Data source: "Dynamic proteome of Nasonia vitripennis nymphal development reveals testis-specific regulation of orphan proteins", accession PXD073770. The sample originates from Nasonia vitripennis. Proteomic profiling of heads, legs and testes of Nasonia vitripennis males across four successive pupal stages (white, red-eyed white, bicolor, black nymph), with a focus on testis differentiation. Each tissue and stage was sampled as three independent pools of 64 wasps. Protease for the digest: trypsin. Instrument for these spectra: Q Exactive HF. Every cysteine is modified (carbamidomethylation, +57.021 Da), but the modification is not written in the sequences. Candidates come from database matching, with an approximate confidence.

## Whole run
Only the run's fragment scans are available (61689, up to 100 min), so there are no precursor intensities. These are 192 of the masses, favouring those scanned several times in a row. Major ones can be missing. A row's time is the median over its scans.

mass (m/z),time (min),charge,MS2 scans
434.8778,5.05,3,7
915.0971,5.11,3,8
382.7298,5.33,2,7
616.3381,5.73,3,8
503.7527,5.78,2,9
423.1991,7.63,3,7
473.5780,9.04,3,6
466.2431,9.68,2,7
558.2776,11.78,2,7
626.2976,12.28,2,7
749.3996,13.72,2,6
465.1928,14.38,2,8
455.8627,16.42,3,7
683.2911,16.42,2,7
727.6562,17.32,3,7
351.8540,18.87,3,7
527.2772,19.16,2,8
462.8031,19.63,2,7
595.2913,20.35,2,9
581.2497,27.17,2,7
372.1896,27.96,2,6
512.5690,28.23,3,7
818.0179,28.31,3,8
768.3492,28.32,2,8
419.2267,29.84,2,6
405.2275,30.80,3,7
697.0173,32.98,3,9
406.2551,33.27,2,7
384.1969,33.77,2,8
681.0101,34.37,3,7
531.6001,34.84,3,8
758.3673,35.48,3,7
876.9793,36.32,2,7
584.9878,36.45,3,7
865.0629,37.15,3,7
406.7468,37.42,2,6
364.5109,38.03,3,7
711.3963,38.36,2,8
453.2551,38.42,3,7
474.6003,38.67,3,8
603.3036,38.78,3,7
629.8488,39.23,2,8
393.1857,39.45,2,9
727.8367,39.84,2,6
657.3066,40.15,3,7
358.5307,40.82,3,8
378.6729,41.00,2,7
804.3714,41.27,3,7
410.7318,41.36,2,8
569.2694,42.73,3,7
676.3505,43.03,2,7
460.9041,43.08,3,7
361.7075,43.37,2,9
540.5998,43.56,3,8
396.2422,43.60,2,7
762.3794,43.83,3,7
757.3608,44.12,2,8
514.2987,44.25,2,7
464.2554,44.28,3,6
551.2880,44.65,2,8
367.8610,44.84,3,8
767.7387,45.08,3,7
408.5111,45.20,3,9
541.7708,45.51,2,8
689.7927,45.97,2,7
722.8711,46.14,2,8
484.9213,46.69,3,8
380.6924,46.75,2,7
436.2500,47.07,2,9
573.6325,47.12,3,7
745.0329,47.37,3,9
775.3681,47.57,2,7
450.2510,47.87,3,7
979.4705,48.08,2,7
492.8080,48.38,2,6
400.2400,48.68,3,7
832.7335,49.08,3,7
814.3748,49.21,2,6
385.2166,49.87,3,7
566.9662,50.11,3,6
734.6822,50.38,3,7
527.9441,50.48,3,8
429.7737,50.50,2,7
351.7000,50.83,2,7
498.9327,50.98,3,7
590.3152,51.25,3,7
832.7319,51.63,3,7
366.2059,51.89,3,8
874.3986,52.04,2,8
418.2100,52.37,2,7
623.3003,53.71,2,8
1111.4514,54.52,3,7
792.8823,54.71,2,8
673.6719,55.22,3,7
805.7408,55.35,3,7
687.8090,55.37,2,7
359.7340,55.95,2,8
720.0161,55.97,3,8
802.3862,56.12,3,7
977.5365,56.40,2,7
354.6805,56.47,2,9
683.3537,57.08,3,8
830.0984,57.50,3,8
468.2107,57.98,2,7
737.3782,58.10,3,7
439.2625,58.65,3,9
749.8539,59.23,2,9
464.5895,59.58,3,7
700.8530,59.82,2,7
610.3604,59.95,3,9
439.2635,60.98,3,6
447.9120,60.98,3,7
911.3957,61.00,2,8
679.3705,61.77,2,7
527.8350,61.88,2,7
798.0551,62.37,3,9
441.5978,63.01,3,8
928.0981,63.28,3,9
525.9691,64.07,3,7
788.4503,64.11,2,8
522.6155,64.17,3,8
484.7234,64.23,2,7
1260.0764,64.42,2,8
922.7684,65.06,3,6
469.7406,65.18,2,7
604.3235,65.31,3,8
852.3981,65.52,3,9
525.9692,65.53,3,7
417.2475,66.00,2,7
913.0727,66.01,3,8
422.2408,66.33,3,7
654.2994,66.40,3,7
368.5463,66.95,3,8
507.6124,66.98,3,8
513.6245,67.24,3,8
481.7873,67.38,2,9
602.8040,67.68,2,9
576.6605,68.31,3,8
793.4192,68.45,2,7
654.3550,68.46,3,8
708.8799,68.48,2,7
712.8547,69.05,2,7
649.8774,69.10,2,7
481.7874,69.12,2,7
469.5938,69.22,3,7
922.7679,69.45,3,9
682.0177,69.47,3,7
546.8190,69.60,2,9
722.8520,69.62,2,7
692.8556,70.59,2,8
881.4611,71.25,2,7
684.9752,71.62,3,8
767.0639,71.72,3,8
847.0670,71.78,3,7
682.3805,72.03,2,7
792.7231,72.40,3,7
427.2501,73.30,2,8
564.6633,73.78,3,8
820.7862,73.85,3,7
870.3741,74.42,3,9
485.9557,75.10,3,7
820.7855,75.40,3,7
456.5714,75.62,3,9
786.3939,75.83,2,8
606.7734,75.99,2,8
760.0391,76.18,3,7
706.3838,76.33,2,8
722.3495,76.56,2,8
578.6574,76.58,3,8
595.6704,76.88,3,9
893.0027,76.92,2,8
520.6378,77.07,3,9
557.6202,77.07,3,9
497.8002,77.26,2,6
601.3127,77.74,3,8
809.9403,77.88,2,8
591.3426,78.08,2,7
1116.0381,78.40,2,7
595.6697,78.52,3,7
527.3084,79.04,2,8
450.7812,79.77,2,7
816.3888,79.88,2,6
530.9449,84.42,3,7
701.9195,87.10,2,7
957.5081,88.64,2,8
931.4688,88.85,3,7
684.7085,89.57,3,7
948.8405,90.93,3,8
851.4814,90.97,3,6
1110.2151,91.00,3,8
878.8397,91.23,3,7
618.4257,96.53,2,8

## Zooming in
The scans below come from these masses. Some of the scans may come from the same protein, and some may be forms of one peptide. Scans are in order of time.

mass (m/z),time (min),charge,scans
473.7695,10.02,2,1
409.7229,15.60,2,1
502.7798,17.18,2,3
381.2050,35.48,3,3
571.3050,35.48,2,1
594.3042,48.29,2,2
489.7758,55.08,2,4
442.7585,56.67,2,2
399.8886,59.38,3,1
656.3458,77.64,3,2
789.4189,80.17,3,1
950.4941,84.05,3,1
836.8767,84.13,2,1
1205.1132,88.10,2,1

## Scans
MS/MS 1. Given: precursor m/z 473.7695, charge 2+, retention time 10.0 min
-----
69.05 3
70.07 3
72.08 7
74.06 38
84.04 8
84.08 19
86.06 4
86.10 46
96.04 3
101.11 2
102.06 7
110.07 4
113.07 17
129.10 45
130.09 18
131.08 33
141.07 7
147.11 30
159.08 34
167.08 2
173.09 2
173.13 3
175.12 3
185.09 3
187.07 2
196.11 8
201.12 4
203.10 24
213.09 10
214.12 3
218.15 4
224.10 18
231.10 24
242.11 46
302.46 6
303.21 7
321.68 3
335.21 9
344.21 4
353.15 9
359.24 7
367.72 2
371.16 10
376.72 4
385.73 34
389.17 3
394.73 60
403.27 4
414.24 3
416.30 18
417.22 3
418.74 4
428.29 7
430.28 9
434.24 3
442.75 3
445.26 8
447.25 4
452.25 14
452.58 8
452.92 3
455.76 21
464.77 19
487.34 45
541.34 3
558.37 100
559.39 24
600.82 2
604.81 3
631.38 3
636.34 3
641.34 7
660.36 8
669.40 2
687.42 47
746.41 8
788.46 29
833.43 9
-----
Fragment assignments:
74.06,immonium T
84.04,immonium E-H2O
84.08,immonium K-NH3
86.10,immonium L/I
101.11,immonium K
102.06,immonium E
129.10,y1-H2O
130.09,y1-NH3
131.08,a2
141.07,b2-H2O
147.11,y1
159.08,b2
185.09,TT-H2O internal
203.10,TT internal
213.09,TE-H2O internal
231.10,TE internal
242.11,b3-H2O
303.21,y2
335.21,y6-H2O++
344.21,y6++
371.16,b4-H2O
385.73,y7-H2O++
389.17,b4
394.73,y7++
416.30,y3
445.26,y8++
464.77,prec-H2O++
487.34,y4
541.34,y5-NH3
558.37,y5
669.40,y6-H2O
687.42,y6
788.46,y7
Peptide matches:
  GTTEAALRK (prob. 99%)
Protein: Serpin domain-containing protein (A0A7M6UNT5)

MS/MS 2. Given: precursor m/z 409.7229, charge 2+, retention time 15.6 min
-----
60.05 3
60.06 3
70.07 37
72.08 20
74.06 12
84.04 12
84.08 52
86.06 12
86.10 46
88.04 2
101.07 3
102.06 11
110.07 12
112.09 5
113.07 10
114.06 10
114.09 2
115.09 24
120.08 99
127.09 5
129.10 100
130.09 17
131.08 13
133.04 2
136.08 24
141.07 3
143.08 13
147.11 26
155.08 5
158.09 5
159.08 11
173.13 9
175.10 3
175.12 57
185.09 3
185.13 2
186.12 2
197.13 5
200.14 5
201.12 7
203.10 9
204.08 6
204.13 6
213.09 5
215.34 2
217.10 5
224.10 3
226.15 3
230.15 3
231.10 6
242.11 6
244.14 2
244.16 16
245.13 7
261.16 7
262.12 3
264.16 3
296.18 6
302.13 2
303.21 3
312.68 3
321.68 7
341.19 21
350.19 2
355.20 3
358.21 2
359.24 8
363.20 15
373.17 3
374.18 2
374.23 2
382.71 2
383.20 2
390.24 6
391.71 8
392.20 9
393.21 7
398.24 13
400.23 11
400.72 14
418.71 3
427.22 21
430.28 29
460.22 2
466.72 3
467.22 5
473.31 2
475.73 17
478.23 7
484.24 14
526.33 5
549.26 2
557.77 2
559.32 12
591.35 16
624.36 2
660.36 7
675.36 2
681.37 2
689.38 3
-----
Relative to scan 1, this peptide measures about 128.09 Da lighter. Shared peaks include scan 1's b2. Shifted by that mass: that scan's y2 to 175.12 (y1 here), y4 to 359.24 (y3 here), y5 to 430.28 (y4 here), y6 to 559.32 (y5 here), y7 to 660.36 (y6 here).
Fragment assignments:
74.06,immonium T
84.04,immonium E-H2O
86.10,immonium L/I
102.06,immonium E
112.09,immonium R-NH3
131.08,a2
141.07,b2-H2O
158.09,y1-NH3
159.08,b2
175.12,y1
242.11,b3-H2O
321.68,y6-H2O++
359.24,y3
430.28,y4
559.32,y5
660.36,y6
Peptide matches:
  GTTEAALR (prob. 80%)
Protein: Serpin domain-containing protein (A0A7M6UNT5), if the peptide is right

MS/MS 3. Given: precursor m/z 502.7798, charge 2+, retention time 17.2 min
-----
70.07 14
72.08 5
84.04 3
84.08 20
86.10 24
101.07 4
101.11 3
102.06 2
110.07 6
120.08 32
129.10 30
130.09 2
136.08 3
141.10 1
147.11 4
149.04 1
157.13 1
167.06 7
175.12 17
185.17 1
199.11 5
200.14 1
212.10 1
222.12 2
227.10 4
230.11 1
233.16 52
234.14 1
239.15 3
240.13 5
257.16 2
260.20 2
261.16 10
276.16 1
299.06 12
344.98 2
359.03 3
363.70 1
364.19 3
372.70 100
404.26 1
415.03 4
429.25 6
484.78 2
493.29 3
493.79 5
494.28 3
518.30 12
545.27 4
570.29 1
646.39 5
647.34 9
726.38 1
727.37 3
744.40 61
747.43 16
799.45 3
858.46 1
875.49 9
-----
Fragment assignments:
70.07,immonium P
84.04,immonium E-H2O
84.08,immonium K-NH3
86.10,immonium L/I
101.11,immonium K
102.06,immonium E
120.08,immonium F
175.12,y1
199.11,PE-CO internal
227.10,PE internal
233.16,a2
261.16,b2
363.70,y6-H2O++
364.19,y6-NH3++
372.70,y6++
404.26,y3
429.25,y7++
518.30,y4
570.29,PENTK internal
647.34,y5
726.38,y6-H2O
727.37,y6-NH3
744.40,y6
Peptide matches:
  FLPENTKR (prob. 99%)
Protein: Serpin domain-containing protein (A0A7M6UNT5)

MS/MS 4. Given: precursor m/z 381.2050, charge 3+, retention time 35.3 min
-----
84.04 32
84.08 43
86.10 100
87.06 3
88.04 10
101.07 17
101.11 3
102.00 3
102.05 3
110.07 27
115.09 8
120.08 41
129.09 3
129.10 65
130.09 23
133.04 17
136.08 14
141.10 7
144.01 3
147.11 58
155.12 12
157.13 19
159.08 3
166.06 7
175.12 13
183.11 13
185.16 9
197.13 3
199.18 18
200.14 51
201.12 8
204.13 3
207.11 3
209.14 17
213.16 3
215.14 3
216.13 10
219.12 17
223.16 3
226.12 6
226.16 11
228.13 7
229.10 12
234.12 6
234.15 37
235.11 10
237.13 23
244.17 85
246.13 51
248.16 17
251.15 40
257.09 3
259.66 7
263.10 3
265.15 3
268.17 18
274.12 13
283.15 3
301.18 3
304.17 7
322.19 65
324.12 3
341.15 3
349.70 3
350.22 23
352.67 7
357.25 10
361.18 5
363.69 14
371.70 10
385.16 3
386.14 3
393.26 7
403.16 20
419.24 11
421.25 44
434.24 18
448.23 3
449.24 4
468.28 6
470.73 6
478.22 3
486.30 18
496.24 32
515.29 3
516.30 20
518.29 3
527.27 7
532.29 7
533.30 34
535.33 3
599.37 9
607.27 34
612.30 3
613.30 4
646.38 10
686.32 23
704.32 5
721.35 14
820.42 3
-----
Fragment assignments:
84.04,immonium Q-NH3
84.08,immonium K-NH3
86.10,immonium L/I
88.04,immonium D
101.07,immonium Q
101.11,immonium K
110.07,immonium H
120.08,immonium F
129.10,y1-H2O
130.09,y1-NH3
147.11,y1
157.13,a2
216.13,y2-H2O
234.15,y2
259.66,b5++
304.17,b3-H2O
322.19,b3
341.15,PQD internal
350.22,LHV internal
352.67,y6-NH3++
361.18,y6++
393.26,a4
421.25,b4
470.73,y8-NH3++
496.24,y4
527.27,y9-NH3++
607.27,y5-NH3
704.32,y6-NH3
721.35,y6
820.42,y7
Peptide matches:
  ALHVPQDFSK (prob. 99%)
Protein: Serpin domain-containing protein (A0A7M6UNT5)

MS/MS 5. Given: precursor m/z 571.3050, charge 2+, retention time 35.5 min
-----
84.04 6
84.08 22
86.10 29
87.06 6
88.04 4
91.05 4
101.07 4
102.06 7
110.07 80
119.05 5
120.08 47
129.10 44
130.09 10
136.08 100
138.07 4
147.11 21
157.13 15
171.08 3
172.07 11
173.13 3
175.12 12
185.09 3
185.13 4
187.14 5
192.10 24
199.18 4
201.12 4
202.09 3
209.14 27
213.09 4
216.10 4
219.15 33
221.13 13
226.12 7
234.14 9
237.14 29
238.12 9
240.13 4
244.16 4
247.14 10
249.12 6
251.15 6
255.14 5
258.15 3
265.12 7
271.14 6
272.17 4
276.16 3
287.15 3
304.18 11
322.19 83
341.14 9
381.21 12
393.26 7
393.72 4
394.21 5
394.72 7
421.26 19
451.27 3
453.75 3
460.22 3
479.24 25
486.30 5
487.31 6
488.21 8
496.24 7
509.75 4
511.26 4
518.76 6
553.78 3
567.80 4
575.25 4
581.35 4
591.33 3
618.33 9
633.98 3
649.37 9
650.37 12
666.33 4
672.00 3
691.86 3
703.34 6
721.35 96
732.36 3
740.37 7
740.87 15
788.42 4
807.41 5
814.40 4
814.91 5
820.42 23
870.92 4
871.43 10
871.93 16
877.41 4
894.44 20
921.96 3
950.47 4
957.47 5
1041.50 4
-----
Same neutral mass as scan 4, in a different charge state and at about the same time. Shared peaks include scan 4's b3, b4, y1, y2, y4, y6 and y7.
Fragment assignments:
84.04,immonium Q-NH3
84.08,immonium K-NH3
86.10,immonium L/I
88.04,immonium D
101.07,immonium Q
110.07,immonium H
120.08,immonium F
129.10,y1-H2O
130.09,y1-NH3
147.11,y1
157.13,a2
185.13,b2
209.14,HV-CO internal
226.12,PQ internal
234.14,y2
237.14,HV internal
251.15,LH internal
304.18,b3-H2O
322.19,b3
341.14,PQD internal
381.21,y3
393.26,a4
421.26,b4
479.24,y8++
496.24,y4
575.25,PQDFS internal
703.34,y6-H2O
721.35,y6
820.42,y7
957.47,y8
Peptide matches:
  ALHVPQDFSK (prob. 99%)
Protein: Serpin domain-containing protein (A0A7M6UNT5)

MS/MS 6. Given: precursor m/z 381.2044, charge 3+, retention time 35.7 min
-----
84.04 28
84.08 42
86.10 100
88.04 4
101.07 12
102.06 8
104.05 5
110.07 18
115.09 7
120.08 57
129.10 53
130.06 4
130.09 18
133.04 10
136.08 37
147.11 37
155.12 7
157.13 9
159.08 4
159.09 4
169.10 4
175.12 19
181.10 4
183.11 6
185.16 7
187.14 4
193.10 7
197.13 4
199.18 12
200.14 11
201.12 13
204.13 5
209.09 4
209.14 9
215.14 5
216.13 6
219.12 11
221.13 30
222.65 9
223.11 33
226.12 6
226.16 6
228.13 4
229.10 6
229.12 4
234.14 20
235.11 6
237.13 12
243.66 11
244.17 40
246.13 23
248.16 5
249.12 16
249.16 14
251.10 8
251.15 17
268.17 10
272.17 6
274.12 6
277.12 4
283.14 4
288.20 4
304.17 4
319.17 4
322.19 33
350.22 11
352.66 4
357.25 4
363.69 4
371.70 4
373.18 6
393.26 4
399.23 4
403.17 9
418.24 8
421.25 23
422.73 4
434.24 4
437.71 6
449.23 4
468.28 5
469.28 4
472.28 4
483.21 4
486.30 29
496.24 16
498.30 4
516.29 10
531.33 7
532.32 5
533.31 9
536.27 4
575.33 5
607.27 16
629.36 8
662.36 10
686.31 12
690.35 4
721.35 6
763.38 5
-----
The same precursor as scan 4 and at about the same time. Shared peaks include scan 4's b3, b4, y1, y2, y4 and y6.
Fragment assignments:
84.04,immonium Q-NH3
84.08,immonium K-NH3
86.10,immonium L/I
88.04,immonium D
101.07,immonium Q
110.07,immonium H
120.08,immonium F
129.10,y1-H2O
130.09,y1-NH3
147.11,y1
157.13,a2
216.13,y2-H2O
234.14,y2
304.17,b3-H2O
322.19,b3
350.22,LHV internal
352.66,y6-NH3++
393.26,a4
421.25,b4
496.24,y4
607.27,y5-NH3
721.35,y6
Peptide matches:
  ALHVPQDFSK (prob. 99%)
Protein: Serpin domain-containing protein (A0A7M6UNT5)

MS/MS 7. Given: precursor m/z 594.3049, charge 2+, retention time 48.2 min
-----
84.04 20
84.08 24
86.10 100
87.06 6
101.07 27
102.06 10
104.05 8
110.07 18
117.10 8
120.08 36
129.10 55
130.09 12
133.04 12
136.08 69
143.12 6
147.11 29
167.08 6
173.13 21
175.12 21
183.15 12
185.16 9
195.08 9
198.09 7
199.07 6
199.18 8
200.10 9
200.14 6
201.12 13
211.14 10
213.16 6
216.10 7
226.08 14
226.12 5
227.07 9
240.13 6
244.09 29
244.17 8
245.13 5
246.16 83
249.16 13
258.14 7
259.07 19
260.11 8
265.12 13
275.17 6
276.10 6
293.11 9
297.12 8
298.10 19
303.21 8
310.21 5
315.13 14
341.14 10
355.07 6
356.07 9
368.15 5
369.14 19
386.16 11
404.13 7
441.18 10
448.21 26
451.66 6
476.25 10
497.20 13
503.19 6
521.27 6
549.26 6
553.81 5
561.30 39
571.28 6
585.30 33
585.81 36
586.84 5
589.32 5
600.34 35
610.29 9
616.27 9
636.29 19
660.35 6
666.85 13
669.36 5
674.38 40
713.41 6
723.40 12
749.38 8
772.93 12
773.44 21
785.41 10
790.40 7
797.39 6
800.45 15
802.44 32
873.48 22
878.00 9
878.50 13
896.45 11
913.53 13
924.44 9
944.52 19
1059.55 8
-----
Fragment assignments:
84.04,immonium Q-NH3
86.10,immonium L/I
101.07,a1
173.13,LS-CO internal
175.12,y1
200.10,AQ internal
201.12,LS internal
216.10,a2
226.08,b2-H2O
227.07,b2-NH3
244.09,b2
246.16,y2
297.12,b3-H2O
298.10,b3-NH3
315.13,b3
368.15,b4-H2O
369.14,b4-NH3
386.16,b4
448.21,y4
497.20,b5-NH3
521.27,y10-H2O++
561.30,y5
585.30,prec-H2O++
610.29,b6-NH3
674.38,y6
785.41,y7-NH3
802.44,y7
873.48,y8
924.44,b9-H2O
944.52,y9
1059.55,y10
Peptide matches:
  QDAAQLLSDAR (prob. 99%)
Protein: Serpin domain-containing protein (A0A7M6UNT5)

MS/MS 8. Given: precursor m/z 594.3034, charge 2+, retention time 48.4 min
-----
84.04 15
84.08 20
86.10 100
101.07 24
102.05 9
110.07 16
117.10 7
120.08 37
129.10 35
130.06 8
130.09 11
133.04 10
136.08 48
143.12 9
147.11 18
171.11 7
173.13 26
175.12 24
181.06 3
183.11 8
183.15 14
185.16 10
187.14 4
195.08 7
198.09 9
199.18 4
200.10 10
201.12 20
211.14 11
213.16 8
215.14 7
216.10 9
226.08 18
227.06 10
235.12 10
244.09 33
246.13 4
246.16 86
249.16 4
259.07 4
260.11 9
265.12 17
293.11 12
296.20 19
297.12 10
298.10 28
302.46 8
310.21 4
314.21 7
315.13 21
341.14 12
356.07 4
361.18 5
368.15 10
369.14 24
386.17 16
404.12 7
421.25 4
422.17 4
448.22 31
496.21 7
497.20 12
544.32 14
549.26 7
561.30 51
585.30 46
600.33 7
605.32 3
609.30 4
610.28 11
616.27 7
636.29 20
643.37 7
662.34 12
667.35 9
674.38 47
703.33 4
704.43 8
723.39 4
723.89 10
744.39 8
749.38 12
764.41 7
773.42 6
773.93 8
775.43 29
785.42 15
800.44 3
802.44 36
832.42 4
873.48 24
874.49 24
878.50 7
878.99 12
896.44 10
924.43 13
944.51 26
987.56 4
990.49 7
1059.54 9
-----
Same precursor as scan 7 and at about the same time. Shared peaks include that scan's y2, y4, y5, y6, y7, y8, y9 and y10.
Fragment assignments:
84.04,immonium Q-NH3
86.10,immonium L/I
101.07,a1
173.13,LS-CO internal
175.12,y1
183.11,LS-H2O internal
200.10,AQ internal
201.12,LS internal
216.10,a2
226.08,b2-H2O
227.06,b2-NH3
244.09,b2
246.16,y2
296.20,LLS-H2O internal
297.12,b3-H2O
298.10,b3-NH3
314.21,LLS internal
315.13,b3
361.18,y3
368.15,b4-H2O
369.14,b4-NH3
386.17,b4
448.22,y4
496.21,b5-H2O
497.20,b5-NH3
561.30,y5
585.30,prec-H2O++
609.30,b6-H2O
610.28,b6-NH3
674.38,y6
785.42,y7-NH3
802.44,y7
873.48,y8
924.43,b9-H2O
944.51,y9
1059.54,y10
Peptide matches:
  QDAAQLLSDAR (prob. 99%)
Protein: Serpin domain-containing protein (A0A7M6UNT5)

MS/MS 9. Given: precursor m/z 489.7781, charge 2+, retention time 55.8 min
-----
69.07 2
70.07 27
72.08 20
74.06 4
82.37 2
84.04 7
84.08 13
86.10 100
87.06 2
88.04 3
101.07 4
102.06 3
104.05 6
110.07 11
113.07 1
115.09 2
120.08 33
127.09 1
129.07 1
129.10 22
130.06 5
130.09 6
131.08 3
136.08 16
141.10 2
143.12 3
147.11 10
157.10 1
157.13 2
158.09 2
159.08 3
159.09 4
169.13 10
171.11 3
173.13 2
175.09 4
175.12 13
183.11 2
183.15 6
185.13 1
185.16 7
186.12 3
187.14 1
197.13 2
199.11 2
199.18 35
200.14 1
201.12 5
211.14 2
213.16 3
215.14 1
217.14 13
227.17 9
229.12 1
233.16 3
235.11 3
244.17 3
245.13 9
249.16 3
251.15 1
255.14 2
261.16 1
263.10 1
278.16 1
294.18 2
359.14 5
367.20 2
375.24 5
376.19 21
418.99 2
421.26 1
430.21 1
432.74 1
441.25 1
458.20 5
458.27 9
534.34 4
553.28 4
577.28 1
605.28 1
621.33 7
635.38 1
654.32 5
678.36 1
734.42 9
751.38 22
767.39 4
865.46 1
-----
Fragment assignments:
70.07,immonium P
72.08,immonium V
74.06,immonium T
84.08,immonium K-NH3
86.10,immonium L/I
120.08,immonium F
129.10,y1-H2O
130.09,y1-NH3
147.11,y1
171.11,PT-CO internal
183.15,LP-CO internal
199.11,PT internal
199.18,a2
211.14,LP internal
227.17,b2
294.18,y2
359.14,PTC internal
375.24,y3-H2O
376.19,y6++
432.74,y7++
458.20,PTCV internal
553.28,y4
605.28,PTCVF internal
654.32,y5
751.38,y6
Peptide matches:
  ILPTCVFK via the M+1 peak (prob. 80%)
Protein: Eukaryotic translation initiation factor 5B (A0A7M7QB88), if the peptide is right

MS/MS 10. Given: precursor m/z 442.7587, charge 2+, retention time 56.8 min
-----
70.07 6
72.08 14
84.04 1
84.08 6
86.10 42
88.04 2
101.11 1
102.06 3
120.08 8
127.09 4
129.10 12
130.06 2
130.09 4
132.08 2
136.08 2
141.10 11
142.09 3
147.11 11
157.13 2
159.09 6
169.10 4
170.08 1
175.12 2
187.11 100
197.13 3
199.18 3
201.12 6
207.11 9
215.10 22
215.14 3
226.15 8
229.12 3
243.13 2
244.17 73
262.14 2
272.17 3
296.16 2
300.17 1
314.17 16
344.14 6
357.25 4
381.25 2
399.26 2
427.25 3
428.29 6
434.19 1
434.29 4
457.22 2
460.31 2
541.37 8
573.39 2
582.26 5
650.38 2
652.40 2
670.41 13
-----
Fragment assignments:
70.07,immonium P
72.08,immonium V
84.04,immonium E-H2O
84.08,immonium K-NH3
86.10,immonium L/I
88.04,a1
101.11,immonium K
102.06,immonium E
129.10,y1-H2O
130.09,y1-NH3
147.11,y1
187.11,a2
201.12,VE-CO internal
215.10,b2
215.14,EL-CO internal
226.15,y2-H2O
229.12,VE internal
243.13,EL internal
244.17,y2
296.16,ELA-H2O internal
314.17,ELA internal
344.14,b3
357.25,y3
427.25,ELAI internal
428.29,y4
541.37,y5
652.40,y6-H2O
670.41,y6
Peptide matches:
  DVELAIPK (prob. 99%)
Protein: Serpin domain-containing protein (A0A7M6UNT5)

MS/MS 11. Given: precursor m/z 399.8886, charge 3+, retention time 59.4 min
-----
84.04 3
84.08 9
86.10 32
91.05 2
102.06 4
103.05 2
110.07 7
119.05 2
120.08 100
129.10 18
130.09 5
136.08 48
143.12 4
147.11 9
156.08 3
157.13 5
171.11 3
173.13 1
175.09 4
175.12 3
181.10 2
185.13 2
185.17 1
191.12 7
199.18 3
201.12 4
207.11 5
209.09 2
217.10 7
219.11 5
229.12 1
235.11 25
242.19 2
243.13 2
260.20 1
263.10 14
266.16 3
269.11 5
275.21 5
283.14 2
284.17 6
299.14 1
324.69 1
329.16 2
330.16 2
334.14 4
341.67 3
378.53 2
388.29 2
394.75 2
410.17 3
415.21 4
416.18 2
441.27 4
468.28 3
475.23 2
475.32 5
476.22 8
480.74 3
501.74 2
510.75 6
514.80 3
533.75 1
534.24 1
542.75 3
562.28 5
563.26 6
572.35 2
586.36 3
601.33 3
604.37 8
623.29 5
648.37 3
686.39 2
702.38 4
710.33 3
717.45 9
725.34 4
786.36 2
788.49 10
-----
Fragment assignments:
84.04,immonium E-H2O
84.08,immonium K-NH3
86.10,immonium L/I
102.06,immonium E
120.08,immonium F
129.10,y1-H2O
130.09,y1-NH3
147.11,y1
157.13,AL-CO internal
173.13,SL-CO internal
185.13,AL internal
191.12,FA-CO internal
201.12,SL internal
219.11,FA internal
235.11,a2
242.19,LK internal
243.13,LE internal
263.10,b2
275.21,y2
330.16,LES internal
334.14,DFA internal
388.29,y3
394.75,y7++
410.17,b3
468.28,y8++
475.32,y4
586.36,y5-H2O
604.37,y5
717.45,y6
788.49,y7
Peptide matches:
  FDFALESLKK (prob. 99%)
Protein: Serpin domain-containing protein (A0A7M6UNT5)

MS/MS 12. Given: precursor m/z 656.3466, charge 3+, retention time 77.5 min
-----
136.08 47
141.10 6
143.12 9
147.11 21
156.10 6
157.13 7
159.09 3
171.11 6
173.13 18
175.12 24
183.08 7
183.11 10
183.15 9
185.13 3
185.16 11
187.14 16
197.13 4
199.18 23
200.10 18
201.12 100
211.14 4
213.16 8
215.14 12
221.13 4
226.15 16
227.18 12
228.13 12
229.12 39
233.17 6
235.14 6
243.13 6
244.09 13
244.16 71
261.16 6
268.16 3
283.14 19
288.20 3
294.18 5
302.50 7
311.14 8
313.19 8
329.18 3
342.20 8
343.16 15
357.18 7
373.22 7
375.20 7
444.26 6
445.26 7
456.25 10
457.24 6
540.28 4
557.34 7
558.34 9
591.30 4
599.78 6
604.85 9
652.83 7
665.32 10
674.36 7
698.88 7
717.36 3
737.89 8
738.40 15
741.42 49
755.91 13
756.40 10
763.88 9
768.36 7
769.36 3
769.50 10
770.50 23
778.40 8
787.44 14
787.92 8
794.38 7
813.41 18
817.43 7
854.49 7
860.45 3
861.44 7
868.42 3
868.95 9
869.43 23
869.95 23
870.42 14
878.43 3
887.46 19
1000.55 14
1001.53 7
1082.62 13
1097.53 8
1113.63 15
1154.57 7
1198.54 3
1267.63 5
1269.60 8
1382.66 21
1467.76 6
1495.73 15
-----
Fragment assignments:
147.11,y1
201.12,a2
226.15,y2-H2O
229.12,b2
244.16,y2
342.20,b3
599.78,b11++
604.85,y11++
698.88,y13++
755.91,y14++
813.41,y15++
861.44,y16-NH3++
869.95,y16++
1198.54,b11
Peptide matches:
  DILDNGMPARDVELAIPK (prob. 90%)
Protein: Serpin domain-containing protein (A0A7M6UNT5)
Another precursor seems to contribute: VQDLIPILNER, 2+, precursor 655.38. Ions: y1 175.12, b2 228.13, b3 343.16, b4 456.25, y6 741.42, y9 1082.62

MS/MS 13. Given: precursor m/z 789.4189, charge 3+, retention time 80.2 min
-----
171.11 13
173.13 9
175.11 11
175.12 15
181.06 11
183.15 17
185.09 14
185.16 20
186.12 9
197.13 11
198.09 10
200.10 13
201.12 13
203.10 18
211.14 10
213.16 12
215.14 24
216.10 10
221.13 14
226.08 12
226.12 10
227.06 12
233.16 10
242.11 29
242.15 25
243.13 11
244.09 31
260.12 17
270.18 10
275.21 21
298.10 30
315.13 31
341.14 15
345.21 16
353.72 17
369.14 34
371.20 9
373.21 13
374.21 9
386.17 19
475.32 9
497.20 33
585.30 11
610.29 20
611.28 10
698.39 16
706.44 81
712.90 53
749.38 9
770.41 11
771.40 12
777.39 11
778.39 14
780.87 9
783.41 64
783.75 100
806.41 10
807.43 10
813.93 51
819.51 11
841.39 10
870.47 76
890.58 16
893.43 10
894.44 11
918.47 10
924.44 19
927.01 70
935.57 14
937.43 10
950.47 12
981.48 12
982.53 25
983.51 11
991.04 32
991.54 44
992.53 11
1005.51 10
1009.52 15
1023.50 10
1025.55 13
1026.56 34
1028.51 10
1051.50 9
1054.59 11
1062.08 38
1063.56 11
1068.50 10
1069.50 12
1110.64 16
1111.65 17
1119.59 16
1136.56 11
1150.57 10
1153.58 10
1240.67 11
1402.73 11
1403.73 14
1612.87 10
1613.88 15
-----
Compared with scan 7, the neutral mass is about 1178.64 Da heavier. Recurring here: scan 7's b2, b3 and b4.
Fragment assignments:
173.13,LS-CO internal
200.10,AQ internal
201.12,LS internal
215.14,LE-CO internal
216.10,a2
226.08,b2-H2O
227.06,b2-NH3
242.15,QL internal
243.13,LE internal
244.09,b2
275.21,y2
298.10,b3-NH3
315.13,b3
369.14,b4-NH3
386.17,b4
475.32,y4
497.20,b5-NH3
585.30,b11++
610.29,b6-NH3
712.90,y12++
770.41,y13++
783.41,prec-H2O+++
783.75,prec-NH3+++
813.93,y14++
870.47,y15++
924.44,b9-H2O
927.01,y16++
982.53,y17-NH3++
991.04,y17++
991.54,y17++ isotope
1026.56,y18++
1062.08,y19++
1119.59,y20++
Peptide matches:
  QDAAQLLSDARFDFALESLKK (prob. 99%)
Protein: Serpin domain-containing protein (A0A7M6UNT5)

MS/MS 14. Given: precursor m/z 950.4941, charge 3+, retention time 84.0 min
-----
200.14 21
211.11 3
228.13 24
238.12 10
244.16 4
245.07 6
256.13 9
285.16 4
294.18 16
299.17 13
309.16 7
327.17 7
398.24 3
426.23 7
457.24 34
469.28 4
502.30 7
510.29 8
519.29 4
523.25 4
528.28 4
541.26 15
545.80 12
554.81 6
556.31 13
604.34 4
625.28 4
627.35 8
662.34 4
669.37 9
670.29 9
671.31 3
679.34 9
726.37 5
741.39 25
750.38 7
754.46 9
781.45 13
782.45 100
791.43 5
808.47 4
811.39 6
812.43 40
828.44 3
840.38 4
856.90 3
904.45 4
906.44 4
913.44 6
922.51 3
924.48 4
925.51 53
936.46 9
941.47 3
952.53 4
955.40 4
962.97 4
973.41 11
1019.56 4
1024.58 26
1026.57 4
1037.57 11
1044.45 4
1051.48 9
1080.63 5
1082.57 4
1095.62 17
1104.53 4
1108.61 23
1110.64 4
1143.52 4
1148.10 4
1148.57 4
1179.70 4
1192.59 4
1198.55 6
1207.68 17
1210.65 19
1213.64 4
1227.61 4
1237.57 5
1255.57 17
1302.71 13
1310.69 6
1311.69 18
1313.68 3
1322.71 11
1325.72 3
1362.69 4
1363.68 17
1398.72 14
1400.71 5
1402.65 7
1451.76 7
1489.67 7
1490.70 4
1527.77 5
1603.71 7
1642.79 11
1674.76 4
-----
Fragment assignments:
200.14,NI-CO internal
228.13,NI internal
238.12,PAS-H2O internal
245.07,DE internal
256.13,PAS internal
285.16,b3
294.18,y2
299.17,LAN internal
327.17,PASA internal
398.24,VLAN internal
426.23,PASAV internal
457.24,y3
510.29,b10-H2O++
519.29,b10++
541.26,PASAVD internal
545.80,b11-H2O++
554.81,b11++
556.31,y4
604.34,b12++
627.35,y5
669.37,b6
741.39,y6
754.46,a7
782.45,b7
812.43,y7
904.45,b18-H2O++
913.44,b18++
925.51,y8
941.47,y18-H2O++
962.97,b19++
1019.56,b10-H2O
1024.58,y9
1037.57,b10
1095.62,y10
1108.61,b11
1207.68,b12
1210.65,y11
1311.69,y12
1322.71,b13
1398.72,y13
1451.76,b14
1527.77,y14
1642.79,y15
Peptide matches:
  GNIRDLLPASAVDESTDAVLANAVYFK (prob. 99%)
Protein: Serpin domain-containing protein (A0A7M6UNT5)

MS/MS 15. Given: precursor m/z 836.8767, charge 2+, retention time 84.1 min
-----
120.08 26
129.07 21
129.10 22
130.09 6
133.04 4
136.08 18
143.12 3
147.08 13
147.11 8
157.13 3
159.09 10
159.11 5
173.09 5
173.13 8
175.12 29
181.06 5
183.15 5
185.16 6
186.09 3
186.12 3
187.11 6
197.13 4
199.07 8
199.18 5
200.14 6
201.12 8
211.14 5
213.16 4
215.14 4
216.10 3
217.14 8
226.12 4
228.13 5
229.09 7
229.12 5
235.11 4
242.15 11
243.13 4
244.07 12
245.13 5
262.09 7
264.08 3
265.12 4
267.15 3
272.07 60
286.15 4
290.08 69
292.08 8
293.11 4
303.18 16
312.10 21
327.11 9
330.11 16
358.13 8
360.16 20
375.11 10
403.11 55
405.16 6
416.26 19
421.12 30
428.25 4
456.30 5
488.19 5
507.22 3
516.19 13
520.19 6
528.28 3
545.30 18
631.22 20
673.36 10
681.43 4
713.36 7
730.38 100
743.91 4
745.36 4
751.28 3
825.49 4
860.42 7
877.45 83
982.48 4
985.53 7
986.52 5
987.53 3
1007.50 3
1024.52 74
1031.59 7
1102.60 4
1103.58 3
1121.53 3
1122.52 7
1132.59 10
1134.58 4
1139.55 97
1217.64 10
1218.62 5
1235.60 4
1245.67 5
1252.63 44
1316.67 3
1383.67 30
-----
Fragment assignments:
120.08,immonium F
133.04,immonium C(cam)
175.12,y1
186.09,GQ internal
201.12,LD-CO internal
215.14,EL-CO internal
217.14,ML-CO internal
229.12,LD internal
242.15,LQ internal
243.13,EL internal
245.13,ML internal
262.09,a2
264.08,CM-CO internal
272.07,b2-H2O
286.15,y2-NH3
290.08,b2
292.08,CM internal
303.18,y2
360.16,MLD internal
403.11,b3-H2O
416.26,y3
421.12,b3
516.19,b4-H2O
520.19,CMLD internal
528.28,y4-NH3
545.30,y4
631.22,b5-H2O
673.36,y5
713.36,y6-NH3
730.38,y6
860.42,y7-NH3
877.45,y7
1007.50,y8-NH3
1024.52,y8
1121.53,y9-H2O
1122.52,y9-NH3
1139.55,y9
1235.60,y10-NH3
1252.63,y10
1383.67,y11
Peptide matches:
  ECMLDFFGQELQR (prob. 99%)
Protein: Serpin domain-containing protein (A0A7M6UNT5)

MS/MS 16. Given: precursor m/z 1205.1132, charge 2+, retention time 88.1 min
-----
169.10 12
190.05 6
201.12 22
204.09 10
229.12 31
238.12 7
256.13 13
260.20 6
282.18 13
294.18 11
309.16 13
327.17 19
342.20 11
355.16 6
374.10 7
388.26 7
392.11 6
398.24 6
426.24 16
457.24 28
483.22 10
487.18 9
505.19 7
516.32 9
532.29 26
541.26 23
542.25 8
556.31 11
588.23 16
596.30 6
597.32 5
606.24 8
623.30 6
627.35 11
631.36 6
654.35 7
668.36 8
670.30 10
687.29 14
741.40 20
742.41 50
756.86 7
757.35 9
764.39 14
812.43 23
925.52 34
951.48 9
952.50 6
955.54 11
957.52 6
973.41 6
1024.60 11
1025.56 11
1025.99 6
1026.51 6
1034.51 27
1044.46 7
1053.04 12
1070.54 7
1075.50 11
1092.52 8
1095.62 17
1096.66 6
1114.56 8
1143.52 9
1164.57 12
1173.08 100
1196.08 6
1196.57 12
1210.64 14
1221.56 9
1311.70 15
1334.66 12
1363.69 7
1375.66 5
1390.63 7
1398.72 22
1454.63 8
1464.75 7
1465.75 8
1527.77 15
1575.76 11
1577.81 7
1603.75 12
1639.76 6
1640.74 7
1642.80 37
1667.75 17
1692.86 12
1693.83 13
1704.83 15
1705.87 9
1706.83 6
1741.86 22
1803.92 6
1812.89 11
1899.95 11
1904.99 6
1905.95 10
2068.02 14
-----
Compared with scan 14, this peptide measures about 440.25 Da lighter. The peaks in common include that scan's y7, y8, y10, y11, y12, y13, y14 and y15. Moved by the same mass: that scan's b6 to 229.12 (b2 here), b7 to 342.20 (b3 here), b10 to 597.32 (b6 here), b11 to 668.36 (b7 here).
Fragment assignments:
201.12,a2
229.12,b2
238.12,PAS-H2O internal
256.13,PAS internal
282.18,LPA internal
294.18,y2
327.17,PASA internal
342.20,b3
398.24,VLAN internal
426.24,PASAV internal
457.24,y3
541.26,PASAVD internal
556.31,y4
597.32,b6
627.35,y5
668.36,b7
741.40,y6
764.39,y14++
812.43,y7
925.52,y8
1025.99,y20-NH3++
1034.51,y20++
1095.62,y10
1210.64,y11
1311.70,y12
1398.72,y13
1527.77,y14
1642.80,y15
1741.86,y16
1812.89,y17
2068.02,y20
Peptide matches:
  DLLPASAVDESTDAVLANAVYFK (prob. 99%)
Protein: Serpin domain-containing protein (A0A7M6UNT5)

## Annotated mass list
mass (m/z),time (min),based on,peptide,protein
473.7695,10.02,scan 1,GTTEAALRK,Serpin domain-containing protein (A0A7M6UNT5)
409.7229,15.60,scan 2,GTTEAALR (uncertain),"Serpin domain-containing protein (A0A7M6UNT5), if the peptide is right"
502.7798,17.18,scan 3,FLPENTKR,Serpin domain-containing protein (A0A7M6UNT5)
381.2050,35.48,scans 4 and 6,ALHVPQDFSK,Serpin domain-containing protein (A0A7M6UNT5)
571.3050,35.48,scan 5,ALHVPQDFSK,Serpin domain-containing protein (A0A7M6UNT5)
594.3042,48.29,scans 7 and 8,QDAAQLLSDAR,Serpin domain-containing protein (A0A7M6UNT5)
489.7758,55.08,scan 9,ILPTCVFK via the M+1 peak (uncertain),"Eukaryotic translation initiation factor 5B (A0A7M7QB88), if the peptide is right"
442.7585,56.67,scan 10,DVELAIPK,Serpin domain-containing protein (A0A7M6UNT5)
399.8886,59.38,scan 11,FDFALESLKK,Serpin domain-containing protein (A0A7M6UNT5)
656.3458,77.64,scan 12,DILDNGMPARDVELAIPK,Serpin domain-containing protein (A0A7M6UNT5)
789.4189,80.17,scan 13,QDAAQLLSDARFDFALESLKK,Serpin domain-containing protein (A0A7M6UNT5)
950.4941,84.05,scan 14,GNIRDLLPASAVDESTDAVLANAVYFK,Serpin domain-containing protein (A0A7M6UNT5)
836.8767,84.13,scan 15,ECMLDFFGQELQR,Serpin domain-containing protein (A0A7M6UNT5)
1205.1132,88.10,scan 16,DLLPASAVDESTDAVLANAVYFK,Serpin domain-containing protein (A0A7M6UNT5)

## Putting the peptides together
- Scans 1, 3, 4, 5, 6, 7, 8, 10, 11, 12, 13, 14, 15 and 16: 11 peptides of Serpin domain-containing protein (A0A7M6UNT5). These scans cover residues 38-58, 88-106, 149-161, 185-211, 218-225 and 316-333 of its 442 residues. Scan 2 may belong here too.